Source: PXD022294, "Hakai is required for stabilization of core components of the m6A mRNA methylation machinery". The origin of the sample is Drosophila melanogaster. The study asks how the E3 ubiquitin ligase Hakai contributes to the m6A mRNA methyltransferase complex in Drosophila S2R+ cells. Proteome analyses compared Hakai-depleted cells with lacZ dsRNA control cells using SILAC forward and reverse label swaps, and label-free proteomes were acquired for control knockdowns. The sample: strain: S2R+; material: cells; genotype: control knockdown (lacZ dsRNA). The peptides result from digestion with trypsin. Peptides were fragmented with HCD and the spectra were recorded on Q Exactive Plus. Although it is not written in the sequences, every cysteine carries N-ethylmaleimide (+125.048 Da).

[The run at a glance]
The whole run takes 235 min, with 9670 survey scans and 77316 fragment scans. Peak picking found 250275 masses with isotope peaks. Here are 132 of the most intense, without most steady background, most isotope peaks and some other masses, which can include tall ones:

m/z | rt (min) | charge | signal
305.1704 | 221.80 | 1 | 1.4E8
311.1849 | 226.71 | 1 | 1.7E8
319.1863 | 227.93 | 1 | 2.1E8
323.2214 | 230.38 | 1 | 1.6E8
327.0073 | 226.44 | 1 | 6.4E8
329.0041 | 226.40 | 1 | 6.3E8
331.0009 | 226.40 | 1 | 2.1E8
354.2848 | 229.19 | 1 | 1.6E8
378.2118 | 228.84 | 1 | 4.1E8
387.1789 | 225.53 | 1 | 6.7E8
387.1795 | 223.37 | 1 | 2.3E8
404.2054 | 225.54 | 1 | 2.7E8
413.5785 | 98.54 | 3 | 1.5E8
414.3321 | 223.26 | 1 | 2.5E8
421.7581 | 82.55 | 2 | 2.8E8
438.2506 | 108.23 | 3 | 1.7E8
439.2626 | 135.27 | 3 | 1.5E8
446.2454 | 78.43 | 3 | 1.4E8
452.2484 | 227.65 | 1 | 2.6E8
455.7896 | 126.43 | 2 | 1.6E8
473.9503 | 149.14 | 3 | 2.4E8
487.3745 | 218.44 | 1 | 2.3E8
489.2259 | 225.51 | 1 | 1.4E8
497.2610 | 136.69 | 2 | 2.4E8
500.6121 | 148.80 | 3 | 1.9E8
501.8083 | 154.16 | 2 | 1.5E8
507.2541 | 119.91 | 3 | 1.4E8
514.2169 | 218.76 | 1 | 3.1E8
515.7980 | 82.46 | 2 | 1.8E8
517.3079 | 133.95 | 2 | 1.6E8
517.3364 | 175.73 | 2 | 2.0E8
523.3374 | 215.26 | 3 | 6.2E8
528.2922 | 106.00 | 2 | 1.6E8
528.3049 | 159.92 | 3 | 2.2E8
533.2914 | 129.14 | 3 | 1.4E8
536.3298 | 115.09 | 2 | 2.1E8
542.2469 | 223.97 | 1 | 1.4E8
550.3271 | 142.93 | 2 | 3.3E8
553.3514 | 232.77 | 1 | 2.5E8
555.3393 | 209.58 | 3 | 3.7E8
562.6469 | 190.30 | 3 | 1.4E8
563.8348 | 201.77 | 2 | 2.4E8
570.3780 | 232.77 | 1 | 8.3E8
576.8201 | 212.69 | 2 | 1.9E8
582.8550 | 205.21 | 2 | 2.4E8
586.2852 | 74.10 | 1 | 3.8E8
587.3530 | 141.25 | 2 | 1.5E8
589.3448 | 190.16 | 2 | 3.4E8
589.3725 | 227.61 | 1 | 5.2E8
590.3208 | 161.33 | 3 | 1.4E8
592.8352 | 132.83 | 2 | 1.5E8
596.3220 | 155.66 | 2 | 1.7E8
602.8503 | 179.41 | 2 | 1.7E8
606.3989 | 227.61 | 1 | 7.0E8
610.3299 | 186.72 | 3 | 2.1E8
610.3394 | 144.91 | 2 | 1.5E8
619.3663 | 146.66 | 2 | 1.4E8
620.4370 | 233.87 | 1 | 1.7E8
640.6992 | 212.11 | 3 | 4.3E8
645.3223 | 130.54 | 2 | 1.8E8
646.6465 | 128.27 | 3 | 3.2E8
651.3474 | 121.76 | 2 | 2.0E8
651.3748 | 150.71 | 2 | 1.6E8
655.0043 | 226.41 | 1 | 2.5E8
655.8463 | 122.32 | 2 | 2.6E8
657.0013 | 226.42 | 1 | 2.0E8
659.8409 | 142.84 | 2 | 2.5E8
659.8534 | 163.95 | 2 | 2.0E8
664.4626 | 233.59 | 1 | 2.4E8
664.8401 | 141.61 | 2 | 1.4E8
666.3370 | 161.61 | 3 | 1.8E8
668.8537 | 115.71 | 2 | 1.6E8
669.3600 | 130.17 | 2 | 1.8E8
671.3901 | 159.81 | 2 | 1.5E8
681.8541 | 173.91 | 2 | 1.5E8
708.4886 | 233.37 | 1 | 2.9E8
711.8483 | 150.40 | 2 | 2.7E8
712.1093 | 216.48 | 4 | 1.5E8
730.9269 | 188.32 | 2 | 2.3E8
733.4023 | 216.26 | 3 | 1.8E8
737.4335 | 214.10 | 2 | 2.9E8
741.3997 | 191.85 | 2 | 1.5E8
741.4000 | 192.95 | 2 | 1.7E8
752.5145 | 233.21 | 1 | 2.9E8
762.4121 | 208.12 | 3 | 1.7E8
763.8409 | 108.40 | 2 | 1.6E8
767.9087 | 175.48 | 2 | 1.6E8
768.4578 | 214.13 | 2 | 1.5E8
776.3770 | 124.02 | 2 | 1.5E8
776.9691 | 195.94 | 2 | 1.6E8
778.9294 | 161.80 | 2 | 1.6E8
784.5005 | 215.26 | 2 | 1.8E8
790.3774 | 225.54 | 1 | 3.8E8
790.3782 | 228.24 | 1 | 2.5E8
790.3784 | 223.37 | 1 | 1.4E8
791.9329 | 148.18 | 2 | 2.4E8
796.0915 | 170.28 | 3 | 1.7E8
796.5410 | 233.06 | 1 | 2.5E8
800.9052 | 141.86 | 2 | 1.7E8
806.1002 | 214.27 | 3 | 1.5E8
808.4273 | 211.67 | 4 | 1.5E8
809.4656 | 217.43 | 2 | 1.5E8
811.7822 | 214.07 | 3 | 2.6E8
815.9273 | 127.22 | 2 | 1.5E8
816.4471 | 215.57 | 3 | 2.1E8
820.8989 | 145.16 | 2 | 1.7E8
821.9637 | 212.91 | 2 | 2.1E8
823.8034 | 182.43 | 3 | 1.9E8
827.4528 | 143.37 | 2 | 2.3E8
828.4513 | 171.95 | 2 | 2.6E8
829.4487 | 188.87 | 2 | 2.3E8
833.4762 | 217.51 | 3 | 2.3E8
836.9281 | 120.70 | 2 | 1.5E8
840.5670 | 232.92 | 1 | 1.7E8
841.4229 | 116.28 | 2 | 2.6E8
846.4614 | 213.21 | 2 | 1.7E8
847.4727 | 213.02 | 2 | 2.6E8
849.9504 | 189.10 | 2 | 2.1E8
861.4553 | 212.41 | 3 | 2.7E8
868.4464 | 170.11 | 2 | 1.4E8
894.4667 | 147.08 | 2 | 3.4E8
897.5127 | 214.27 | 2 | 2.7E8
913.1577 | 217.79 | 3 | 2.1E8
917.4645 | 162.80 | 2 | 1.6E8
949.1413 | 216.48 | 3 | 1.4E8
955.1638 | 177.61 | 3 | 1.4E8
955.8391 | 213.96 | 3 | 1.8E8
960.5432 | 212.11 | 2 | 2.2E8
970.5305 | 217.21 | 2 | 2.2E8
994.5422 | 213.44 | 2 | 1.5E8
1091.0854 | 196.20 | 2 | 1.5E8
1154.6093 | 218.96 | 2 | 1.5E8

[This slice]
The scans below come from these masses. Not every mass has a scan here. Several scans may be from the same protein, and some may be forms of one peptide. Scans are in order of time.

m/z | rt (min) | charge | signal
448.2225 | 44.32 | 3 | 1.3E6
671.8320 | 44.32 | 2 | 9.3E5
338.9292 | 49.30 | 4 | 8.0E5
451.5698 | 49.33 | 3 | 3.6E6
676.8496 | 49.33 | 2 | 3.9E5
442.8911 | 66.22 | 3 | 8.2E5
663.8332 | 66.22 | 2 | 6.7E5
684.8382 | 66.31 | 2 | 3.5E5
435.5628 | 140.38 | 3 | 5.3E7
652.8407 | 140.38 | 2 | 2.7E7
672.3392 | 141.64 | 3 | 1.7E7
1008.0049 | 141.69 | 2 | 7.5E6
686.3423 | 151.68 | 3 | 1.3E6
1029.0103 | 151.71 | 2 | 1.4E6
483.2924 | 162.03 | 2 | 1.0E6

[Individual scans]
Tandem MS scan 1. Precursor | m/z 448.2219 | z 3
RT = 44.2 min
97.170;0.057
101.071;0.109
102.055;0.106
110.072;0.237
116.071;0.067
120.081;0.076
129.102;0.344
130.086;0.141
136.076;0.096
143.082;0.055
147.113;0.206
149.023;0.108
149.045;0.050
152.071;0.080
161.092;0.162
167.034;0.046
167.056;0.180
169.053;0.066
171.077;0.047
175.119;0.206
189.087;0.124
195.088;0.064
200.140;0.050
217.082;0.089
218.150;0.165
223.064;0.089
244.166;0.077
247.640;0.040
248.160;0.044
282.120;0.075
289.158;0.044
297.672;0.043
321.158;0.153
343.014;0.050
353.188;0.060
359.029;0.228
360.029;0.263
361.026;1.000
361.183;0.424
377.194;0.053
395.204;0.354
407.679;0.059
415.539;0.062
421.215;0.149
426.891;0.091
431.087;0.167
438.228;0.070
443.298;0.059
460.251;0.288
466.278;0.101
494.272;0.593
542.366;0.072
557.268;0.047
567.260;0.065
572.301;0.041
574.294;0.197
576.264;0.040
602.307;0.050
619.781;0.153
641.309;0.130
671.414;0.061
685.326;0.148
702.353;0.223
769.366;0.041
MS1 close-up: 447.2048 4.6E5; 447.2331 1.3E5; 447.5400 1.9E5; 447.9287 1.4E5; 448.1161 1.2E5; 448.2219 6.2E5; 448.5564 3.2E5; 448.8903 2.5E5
Likeliest peptide: HGSLVM[Oxidation]QNVGER [firm, 99%]
Protein: DNA damage-binding protein 1 (pic, Q9XYZ5)
Annotation:
b5	494.272
y3	361.183
b4	395.204
y4	460.251
imm H	110.072
y6	702.353
y1	175.119
y5	574.294
b6(2+)	321.158
y6-NH3	685.326
b6	641.309
imm Q	101.071
imm E	102.055
a5	466.278
parent-CH4SO(3+)	426.891
b3	282.120
b2	195.088
b4-H2O	377.194
y5-NH3	557.268
b7	769.366
b5(2+)	247.640
b11-NH3(2+)	576.264

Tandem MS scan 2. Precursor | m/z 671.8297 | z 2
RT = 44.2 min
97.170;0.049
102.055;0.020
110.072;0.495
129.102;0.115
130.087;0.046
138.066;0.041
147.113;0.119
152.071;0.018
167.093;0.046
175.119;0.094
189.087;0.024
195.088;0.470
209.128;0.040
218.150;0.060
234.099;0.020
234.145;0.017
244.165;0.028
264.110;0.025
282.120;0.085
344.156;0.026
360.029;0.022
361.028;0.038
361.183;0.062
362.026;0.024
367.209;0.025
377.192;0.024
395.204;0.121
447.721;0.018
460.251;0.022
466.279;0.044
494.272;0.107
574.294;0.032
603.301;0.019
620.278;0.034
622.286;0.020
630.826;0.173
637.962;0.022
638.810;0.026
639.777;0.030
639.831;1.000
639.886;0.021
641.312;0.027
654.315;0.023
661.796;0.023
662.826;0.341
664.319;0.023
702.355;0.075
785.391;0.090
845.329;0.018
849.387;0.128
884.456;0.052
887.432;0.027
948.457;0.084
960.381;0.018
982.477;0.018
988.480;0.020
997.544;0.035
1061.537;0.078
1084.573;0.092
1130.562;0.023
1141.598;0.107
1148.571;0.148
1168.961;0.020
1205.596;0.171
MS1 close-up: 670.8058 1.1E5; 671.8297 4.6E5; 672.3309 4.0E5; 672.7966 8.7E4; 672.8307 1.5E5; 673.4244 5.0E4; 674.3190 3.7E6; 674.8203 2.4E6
The same neutral mass as scan 1, at another charge and at about the same time. Recurring here: scan 1's b4, b5, b6, y1, y3, y4, y5 and y6.
Likeliest peptide: HGSLVM[Oxidation]QNVGER [firm, 99%]
Protein: DNA damage-binding protein 1 (pic, Q9XYZ5)
Annotation:
parent-CH4SO(2+)	639.831
imm H	110.072
b2	195.088
parent-H2O(2+)	662.826
y11	1205.596
y10	1148.571
y7	849.387
b4	395.204
b5	494.272
y11-CH4SO	1141.598
y1	175.119
y10-CH4SO	1084.573
y7-CH4SO	785.391
b3	282.120
y8	948.457
y9	1061.537
y6	702.355
y3	361.183
y8-CH4SO	884.456
a2	167.093
a5	466.279
y9-CH4SO	997.544
y5	574.294
b6	641.312
y3-NH3	344.156
b3-H2O	264.110
a4	367.209
b4-H2O	377.192
y10-H2O	1130.562
y4	460.251
imm E	102.055
y11(2+)	603.301
b9	982.477

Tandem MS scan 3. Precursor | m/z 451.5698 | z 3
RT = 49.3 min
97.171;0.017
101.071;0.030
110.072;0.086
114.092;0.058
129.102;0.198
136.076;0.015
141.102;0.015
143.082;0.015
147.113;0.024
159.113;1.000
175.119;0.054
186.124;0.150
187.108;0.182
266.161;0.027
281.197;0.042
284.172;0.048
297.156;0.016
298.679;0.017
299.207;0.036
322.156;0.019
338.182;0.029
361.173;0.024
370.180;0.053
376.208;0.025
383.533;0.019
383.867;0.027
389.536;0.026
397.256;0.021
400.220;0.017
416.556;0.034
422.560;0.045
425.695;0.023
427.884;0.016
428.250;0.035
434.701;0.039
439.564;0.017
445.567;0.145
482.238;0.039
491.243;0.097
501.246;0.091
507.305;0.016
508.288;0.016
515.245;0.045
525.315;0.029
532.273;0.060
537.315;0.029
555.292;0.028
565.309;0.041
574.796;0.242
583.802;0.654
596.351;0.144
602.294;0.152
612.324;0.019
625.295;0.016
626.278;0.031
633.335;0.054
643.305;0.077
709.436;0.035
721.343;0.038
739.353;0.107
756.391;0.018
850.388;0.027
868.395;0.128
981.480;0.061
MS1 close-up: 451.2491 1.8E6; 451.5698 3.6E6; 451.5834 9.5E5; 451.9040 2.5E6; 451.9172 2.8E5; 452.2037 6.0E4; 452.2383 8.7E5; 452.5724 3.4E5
Likeliest peptide: SVGKIEHTYYR [firm, 99%]
Protein: DNA damage-binding protein 1 (pic, Q9XYZ5)
Annotation:
a2	159.113
y9(2+)	583.802
y9-H2O(2+)	574.796
b2	187.108
y4	602.294
int. GK	186.124
parent-H2O(3+)	445.567
y6	868.395
y5	739.353
y7(2+)	491.243
y3	501.246
imm H	110.072
y7	981.480
y10(2+)	633.335
y1	175.119
y5(2+)	370.180
y10(3+)	422.560
y7-H2O(2+)	482.238
y6(2+)	434.701
y5-H2O	721.343
int. GKI	299.207
int. GKIE	428.250
y2	338.182
y8(2+)	555.292
y6-H2O	850.388
y9(3+)	389.536
b7(2+)	376.208
y5-H2O(2+)	361.173
y6-H2O(2+)	425.695
int. KIEH	508.288
imm Y	136.076
Likely interfering peptide: KAAEDQLAQIHK, 3+, precursor 451.25. Ions: y1 147.113, y2 284.172, y3 397.256, b4 400.220, b5 515.245, y4 525.315, y5 596.351, b6 643.305, y6 709.436, b7 756.391

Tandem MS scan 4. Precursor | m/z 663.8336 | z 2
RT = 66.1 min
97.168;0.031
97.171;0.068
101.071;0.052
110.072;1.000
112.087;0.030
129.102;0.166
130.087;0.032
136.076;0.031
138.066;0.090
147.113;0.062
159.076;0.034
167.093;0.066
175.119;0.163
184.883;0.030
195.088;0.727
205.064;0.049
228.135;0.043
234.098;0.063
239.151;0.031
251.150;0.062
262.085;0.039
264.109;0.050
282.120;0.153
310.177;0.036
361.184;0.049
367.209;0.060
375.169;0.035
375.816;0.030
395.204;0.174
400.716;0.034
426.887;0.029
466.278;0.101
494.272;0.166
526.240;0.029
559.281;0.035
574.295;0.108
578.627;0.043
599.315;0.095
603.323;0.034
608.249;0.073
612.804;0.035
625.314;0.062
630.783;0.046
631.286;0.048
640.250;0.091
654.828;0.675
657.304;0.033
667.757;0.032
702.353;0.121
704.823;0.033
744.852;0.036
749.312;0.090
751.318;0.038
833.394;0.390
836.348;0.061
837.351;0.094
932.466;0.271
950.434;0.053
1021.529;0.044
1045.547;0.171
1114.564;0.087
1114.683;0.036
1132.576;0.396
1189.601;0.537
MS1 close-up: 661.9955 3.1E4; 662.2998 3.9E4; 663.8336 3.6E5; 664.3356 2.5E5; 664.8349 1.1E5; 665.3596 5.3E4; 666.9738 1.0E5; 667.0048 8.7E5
Against scan 1, the neutral mass is about 15.99 Da lighter. The peaks in common include that scan's b2, b3, b4, b5, y1, y3, y5 and y6. Shifted by that mass: scan 1's b6 to 625.314.
Likeliest peptide: HGSLVMQNVGER [firm, 99%]
Protein: DNA damage-binding protein 1 (pic, Q9XYZ5)
Annotation:
imm H	110.072
b2	195.088
parent-H2O(2+)	654.828
y11	1189.601
y10	1132.576
y7	833.394
y8	932.466
b4	395.204
y9	1045.547
b5	494.272
y1	175.119
b3	282.120
y6	702.353
y5	574.295
a5	466.278
y10-H2O	1114.564
a2	167.093
b6	625.314
a4	367.209
imm Q	101.071
b3-H2O	264.109
y3	361.184
imm R-NH3	112.087

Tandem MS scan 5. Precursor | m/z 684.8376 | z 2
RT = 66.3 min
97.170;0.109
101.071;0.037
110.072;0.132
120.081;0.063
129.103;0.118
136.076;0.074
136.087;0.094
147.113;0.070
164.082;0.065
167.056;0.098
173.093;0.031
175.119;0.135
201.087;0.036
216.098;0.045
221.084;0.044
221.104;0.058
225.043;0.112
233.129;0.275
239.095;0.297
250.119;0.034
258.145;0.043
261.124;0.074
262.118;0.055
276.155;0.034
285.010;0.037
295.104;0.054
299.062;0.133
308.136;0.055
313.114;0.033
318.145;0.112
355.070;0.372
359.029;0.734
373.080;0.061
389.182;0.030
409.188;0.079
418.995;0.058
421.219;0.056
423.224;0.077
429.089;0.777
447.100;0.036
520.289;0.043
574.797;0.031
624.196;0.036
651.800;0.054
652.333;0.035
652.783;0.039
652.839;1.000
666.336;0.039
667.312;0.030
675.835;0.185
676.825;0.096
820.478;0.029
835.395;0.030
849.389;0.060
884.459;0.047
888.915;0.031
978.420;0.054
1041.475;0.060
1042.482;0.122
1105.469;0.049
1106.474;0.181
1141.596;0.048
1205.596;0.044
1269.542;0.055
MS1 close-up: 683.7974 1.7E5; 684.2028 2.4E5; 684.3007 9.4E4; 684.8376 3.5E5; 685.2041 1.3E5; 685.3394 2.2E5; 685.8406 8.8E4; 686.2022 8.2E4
Likeliest peptide: [Delta:H(2)C(2)]-HGSLVM[Oxidation]QNVGER [speculative, 35%]
Protein: DNA damage-binding protein 1 (pic, Q9XYZ5), if the peptide is right
Annotation:
parent-CH4SO(2+)	652.839
parent-H2O(2+)	675.835
y1	175.119
imm H	110.072
a1	136.087
b1	164.082
y7	849.389
b2	221.104
b4	421.219
b3	308.136
y11-CH4SO	1141.596
y8-CH4SO	884.459
y11	1205.596
b5	520.289
imm Q	101.071

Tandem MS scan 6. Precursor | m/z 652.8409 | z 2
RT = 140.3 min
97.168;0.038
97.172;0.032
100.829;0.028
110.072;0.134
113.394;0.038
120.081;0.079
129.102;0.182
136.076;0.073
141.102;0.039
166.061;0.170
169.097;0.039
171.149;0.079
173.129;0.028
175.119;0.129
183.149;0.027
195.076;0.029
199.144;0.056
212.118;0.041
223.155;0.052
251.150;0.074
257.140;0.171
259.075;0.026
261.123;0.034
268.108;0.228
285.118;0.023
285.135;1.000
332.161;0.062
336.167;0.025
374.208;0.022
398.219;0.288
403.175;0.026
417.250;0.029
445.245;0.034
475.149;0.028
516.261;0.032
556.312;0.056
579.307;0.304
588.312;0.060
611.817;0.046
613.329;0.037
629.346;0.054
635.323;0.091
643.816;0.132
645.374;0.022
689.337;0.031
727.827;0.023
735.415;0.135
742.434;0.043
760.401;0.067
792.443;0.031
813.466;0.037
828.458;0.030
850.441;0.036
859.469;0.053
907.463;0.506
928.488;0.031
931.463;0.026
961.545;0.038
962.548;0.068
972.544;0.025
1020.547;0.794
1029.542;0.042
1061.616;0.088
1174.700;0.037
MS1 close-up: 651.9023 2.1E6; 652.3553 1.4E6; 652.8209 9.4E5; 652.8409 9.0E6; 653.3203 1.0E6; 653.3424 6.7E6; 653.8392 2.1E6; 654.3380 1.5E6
Likeliest peptide: FHLGDTVNVFR [firm, 99%]
Protein: DNA damage-binding protein 1 (pic, Q9XYZ5)
Annotation:
b2	285.135
y9	1020.547
y8	907.463
y10(2+)	579.307
b3	398.219
a2	257.140
y6	735.415
imm H	110.072
y1	175.119
imm F	120.081
int. HL	251.150
int. HL-CO	223.155
y7	850.441
Likely interfering peptide: APYIVFGPPGTGK, 2+, precursor 652.36. Ions: b2 169.097, b3 332.161, b4 445.245, y6 556.312, y7 613.329, y8 760.401, y9 859.469

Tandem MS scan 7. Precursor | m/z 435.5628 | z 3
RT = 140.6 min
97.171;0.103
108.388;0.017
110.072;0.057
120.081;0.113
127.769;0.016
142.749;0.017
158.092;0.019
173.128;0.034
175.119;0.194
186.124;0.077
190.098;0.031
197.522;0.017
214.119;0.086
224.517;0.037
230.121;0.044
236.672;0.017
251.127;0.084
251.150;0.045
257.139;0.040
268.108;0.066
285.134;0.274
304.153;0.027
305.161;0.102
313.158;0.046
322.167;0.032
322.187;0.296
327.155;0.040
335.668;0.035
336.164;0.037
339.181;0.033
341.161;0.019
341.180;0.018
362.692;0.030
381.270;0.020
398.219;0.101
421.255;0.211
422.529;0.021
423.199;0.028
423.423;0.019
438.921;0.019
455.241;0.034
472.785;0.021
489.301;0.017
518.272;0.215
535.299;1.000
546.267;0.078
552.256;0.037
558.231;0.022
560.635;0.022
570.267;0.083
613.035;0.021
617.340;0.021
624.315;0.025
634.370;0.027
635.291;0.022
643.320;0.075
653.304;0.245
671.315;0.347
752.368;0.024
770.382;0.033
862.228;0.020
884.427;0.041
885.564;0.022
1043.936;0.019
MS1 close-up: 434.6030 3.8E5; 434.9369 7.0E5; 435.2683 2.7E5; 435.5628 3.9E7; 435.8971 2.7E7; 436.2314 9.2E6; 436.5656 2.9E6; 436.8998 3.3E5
Same neutral mass as scan 6, at another charge and at about the same time. Shared peaks include scan 6's b2, b3 and y1.
Likeliest peptide: FHLGDTVNVFR [firm, 99%]
Protein: DNA damage-binding protein 1 (pic, Q9XYZ5)
Annotation:
y4	535.299
b6	671.315
y2	322.187
b2	285.134
b6-H2O	653.304
y4-NH3	518.272
y3	421.255
y1	175.119
imm F	120.081
y2-NH3	305.161
b3	398.219
int. VN	214.119
b5	570.267
int. VN-CO	186.124
a6	643.320
imm H	110.072
int. HL	251.150
b8	884.427
b6-H2O(2+)	327.155
a2	257.139
b6(2+)	336.164
b5-H2O	552.256
b4	455.241
b7	770.382
int. HLGD	423.199
y5	634.370
b7-H2O	752.368
y5-NH3	617.340
y1-NH3	158.092

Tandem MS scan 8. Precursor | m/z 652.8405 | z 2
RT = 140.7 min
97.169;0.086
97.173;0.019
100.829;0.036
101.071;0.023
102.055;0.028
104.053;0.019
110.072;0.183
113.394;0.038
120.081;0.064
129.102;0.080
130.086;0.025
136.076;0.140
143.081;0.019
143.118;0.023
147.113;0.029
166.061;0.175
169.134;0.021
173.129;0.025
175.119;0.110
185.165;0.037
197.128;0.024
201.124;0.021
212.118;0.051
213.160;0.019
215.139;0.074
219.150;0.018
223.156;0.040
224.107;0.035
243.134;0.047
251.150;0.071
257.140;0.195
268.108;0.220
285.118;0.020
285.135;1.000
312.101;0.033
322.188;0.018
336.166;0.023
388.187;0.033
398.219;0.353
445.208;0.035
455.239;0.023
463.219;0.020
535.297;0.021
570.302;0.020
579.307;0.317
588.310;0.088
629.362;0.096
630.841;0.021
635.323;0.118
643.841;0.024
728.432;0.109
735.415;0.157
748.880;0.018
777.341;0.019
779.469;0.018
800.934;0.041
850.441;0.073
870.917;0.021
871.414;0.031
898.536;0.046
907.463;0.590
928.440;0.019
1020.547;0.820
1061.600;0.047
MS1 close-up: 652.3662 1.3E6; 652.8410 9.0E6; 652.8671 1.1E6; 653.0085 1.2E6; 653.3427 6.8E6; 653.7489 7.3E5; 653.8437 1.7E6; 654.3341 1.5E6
Same neutral mass as scan 7, at another charge and at about the same time. Shared peaks include that scan's b2, b3, b4, y1, y2 and y4.
Likeliest peptide: FHLGDTVNVFR [firm, 99%]
Protein: DNA damage-binding protein 1 (pic, Q9XYZ5)
Annotation:
b2	285.135
y9	1020.547
y8	907.463
b3	398.219
y10(2+)	579.307
a2	257.140
imm H	110.072
y6	735.415
y1	175.119
y7	850.441
int. HL	251.150
imm F	120.081
int. HL-CO	223.156
int. TV-CO	173.129
parent-H2O(2+)	643.841
b4	455.239
int. TV	201.124
y4	535.297
y10-H2O(2+)	570.302
y2	322.188

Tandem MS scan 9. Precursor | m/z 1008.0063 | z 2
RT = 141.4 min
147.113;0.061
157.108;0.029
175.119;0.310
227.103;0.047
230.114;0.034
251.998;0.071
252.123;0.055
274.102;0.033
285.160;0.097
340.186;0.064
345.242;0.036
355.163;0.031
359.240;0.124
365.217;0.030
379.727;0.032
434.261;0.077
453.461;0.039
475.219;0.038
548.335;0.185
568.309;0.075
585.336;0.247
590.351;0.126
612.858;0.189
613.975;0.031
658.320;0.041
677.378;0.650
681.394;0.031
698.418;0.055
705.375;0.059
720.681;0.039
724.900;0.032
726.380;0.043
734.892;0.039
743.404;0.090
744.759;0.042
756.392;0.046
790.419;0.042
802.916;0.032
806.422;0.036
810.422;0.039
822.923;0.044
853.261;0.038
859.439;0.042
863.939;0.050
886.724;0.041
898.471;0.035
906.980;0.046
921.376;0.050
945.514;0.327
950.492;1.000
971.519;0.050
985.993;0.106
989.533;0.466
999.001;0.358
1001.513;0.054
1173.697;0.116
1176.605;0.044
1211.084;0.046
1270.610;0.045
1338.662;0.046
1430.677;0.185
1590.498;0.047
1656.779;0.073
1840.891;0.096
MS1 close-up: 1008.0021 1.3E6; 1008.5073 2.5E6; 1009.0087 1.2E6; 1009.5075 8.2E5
Likeliest peptide: DSAATTDEERQLLPELAR [firm, 99%]
Protein: DNA damage-binding protein 1 (pic, Q9XYZ5)
Annotation:
y17(2+)	950.492
y11(2+)	677.378
parent-H2O(2+)	999.001
y1	175.119
y5	585.336
y10(2+)	612.858
b13	1430.677
y9(2+)	548.335
y3	359.240
b17	1840.891
y5-NH3	568.309
b15	1656.779
int. LPE	340.186
y6	698.418
int. PE	227.103
y16(2+)	906.980
y12-NH3(2+)	726.380
y12(2+)	734.892
y16-NH3(2+)	898.471
int. SAA	230.114
b3	274.102
y6-NH3	681.394
y1-H2O	157.108

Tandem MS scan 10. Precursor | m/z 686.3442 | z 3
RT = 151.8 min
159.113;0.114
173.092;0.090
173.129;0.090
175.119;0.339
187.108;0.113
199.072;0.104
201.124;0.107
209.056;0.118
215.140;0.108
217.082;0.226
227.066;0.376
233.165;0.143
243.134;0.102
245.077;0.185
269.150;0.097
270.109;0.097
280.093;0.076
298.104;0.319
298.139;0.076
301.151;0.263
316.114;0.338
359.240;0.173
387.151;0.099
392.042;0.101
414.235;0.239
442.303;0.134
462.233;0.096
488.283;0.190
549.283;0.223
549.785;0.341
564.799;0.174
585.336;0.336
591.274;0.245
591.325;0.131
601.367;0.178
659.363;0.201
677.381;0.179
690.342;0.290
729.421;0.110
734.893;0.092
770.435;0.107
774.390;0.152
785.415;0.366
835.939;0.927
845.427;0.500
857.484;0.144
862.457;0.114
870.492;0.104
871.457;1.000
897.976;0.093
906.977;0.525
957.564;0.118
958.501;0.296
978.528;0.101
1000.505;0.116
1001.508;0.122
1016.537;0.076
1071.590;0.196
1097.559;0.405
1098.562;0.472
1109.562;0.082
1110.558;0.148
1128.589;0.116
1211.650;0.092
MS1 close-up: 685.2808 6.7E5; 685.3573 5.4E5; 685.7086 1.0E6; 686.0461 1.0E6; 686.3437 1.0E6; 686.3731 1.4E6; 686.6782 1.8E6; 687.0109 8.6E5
Relative to scan 9, this peptide measures about 42.01 Da heavier. Shared peaks include that scan's y1, y3, y5, y11(2+), y12(2+) and y16(2+). Shifted by that mass: scan 9's b3 to 316.114.
Likeliest peptide: [Acetyl]-DSAATTDEERQLLPELAR [good, 85%]
Protein: DNA damage-binding protein 1 (pic, Q9XYZ5)
Annotation:
y15(2+)	871.457
y14(2+)	835.939
y16(2+)	906.977
b2-H2O	227.066
y13(2+)	785.415
y1	175.119
b3	316.114
y5	585.336
b3-H2O	298.104
a2	217.082
y4	488.283
b2	245.077
y11(2+)	677.381
y3	359.240
y15-H2O(2+)	862.457
int. EL-CO	215.140
int. EL	243.134
b4	387.151
y16-H2O(2+)	897.976
y12(2+)	734.893
int. AT	173.092

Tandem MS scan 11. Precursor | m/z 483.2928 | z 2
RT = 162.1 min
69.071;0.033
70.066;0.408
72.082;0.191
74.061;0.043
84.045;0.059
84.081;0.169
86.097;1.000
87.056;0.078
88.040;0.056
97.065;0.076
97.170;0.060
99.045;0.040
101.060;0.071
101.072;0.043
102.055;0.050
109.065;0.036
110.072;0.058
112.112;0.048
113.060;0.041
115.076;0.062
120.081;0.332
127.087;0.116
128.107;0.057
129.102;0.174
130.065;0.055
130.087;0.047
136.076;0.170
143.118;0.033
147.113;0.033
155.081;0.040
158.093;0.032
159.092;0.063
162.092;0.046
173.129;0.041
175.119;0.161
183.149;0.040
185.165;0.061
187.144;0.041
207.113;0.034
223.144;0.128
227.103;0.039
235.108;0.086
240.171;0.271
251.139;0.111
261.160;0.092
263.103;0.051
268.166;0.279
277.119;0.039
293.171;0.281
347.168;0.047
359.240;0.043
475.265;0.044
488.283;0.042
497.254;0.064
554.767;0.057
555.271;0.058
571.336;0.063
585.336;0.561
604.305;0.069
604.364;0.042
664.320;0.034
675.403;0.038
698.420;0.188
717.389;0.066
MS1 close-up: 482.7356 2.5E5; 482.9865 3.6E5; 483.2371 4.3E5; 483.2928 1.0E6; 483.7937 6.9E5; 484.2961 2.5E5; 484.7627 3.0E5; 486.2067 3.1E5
Relative to scan 9, the neutral mass is about 1049.43 Da lighter. Recurring here: scan 9's y1, y3, y5 and y6.
Likeliest peptide: [Delta:H(2)C(2)]-QLLPELAR [good, 85%]
Protein: DNA damage-binding protein 1 (pic, Q9XYZ5)
Annotation:
imm L/I	86.097
y5	585.336
imm P	70.066
y5(2+)	293.171
b2	268.166
a2	240.171
y6	698.420
y1	175.119
a1	127.087
b2-NH3	251.139
imm E-H2O	84.045
imm E	102.055
imm Q	101.072
y3	359.240
y4	488.283
b1	155.081
int. PE	227.103
y1-NH3	158.093

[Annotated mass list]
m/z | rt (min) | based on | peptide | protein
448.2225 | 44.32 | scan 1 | HGSLVM[Oxidation]QNVGER | pic
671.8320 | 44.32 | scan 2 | HGSLVM[Oxidation]QNVGER | pic
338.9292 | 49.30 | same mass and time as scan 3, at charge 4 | SVGKIEHTYYR | pic
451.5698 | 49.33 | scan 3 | SVGKIEHTYYR | pic
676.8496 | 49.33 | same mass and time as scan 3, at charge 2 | SVGKIEHTYYR | pic
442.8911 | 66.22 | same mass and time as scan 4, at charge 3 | HGSLVMQNVGER | pic
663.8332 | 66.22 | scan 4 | HGSLVMQNVGER | pic
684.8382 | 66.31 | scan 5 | [Delta:H(2)C(2)]-HGSLVM[Oxidation]QNVGER (only a guess) | pic, if the peptide is right
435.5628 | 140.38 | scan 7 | FHLGDTVNVFR | pic
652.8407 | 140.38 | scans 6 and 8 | FHLGDTVNVFR | pic
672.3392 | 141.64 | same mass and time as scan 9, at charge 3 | DSAATTDEERQLLPELAR | pic
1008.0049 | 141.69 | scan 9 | DSAATTDEERQLLPELAR | pic
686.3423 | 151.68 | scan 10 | [Acetyl]-DSAATTDEERQLLPELAR | pic
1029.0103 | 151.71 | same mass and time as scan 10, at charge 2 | [Acetyl]-DSAATTDEERQLLPELAR | pic
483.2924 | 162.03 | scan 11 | [Delta:H(2)C(2)]-QLLPELAR | pic

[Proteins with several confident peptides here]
- Scans 1, 2, 3, 4, 6, 7, 8, 9, 10 and 11: 5 peptides of DNA damage-binding protein 1 (pic, Q9XYZ5). These scans cover residues 981-1021 and 1065-1075 of its 1140 residues. Scan 5 may belong here too.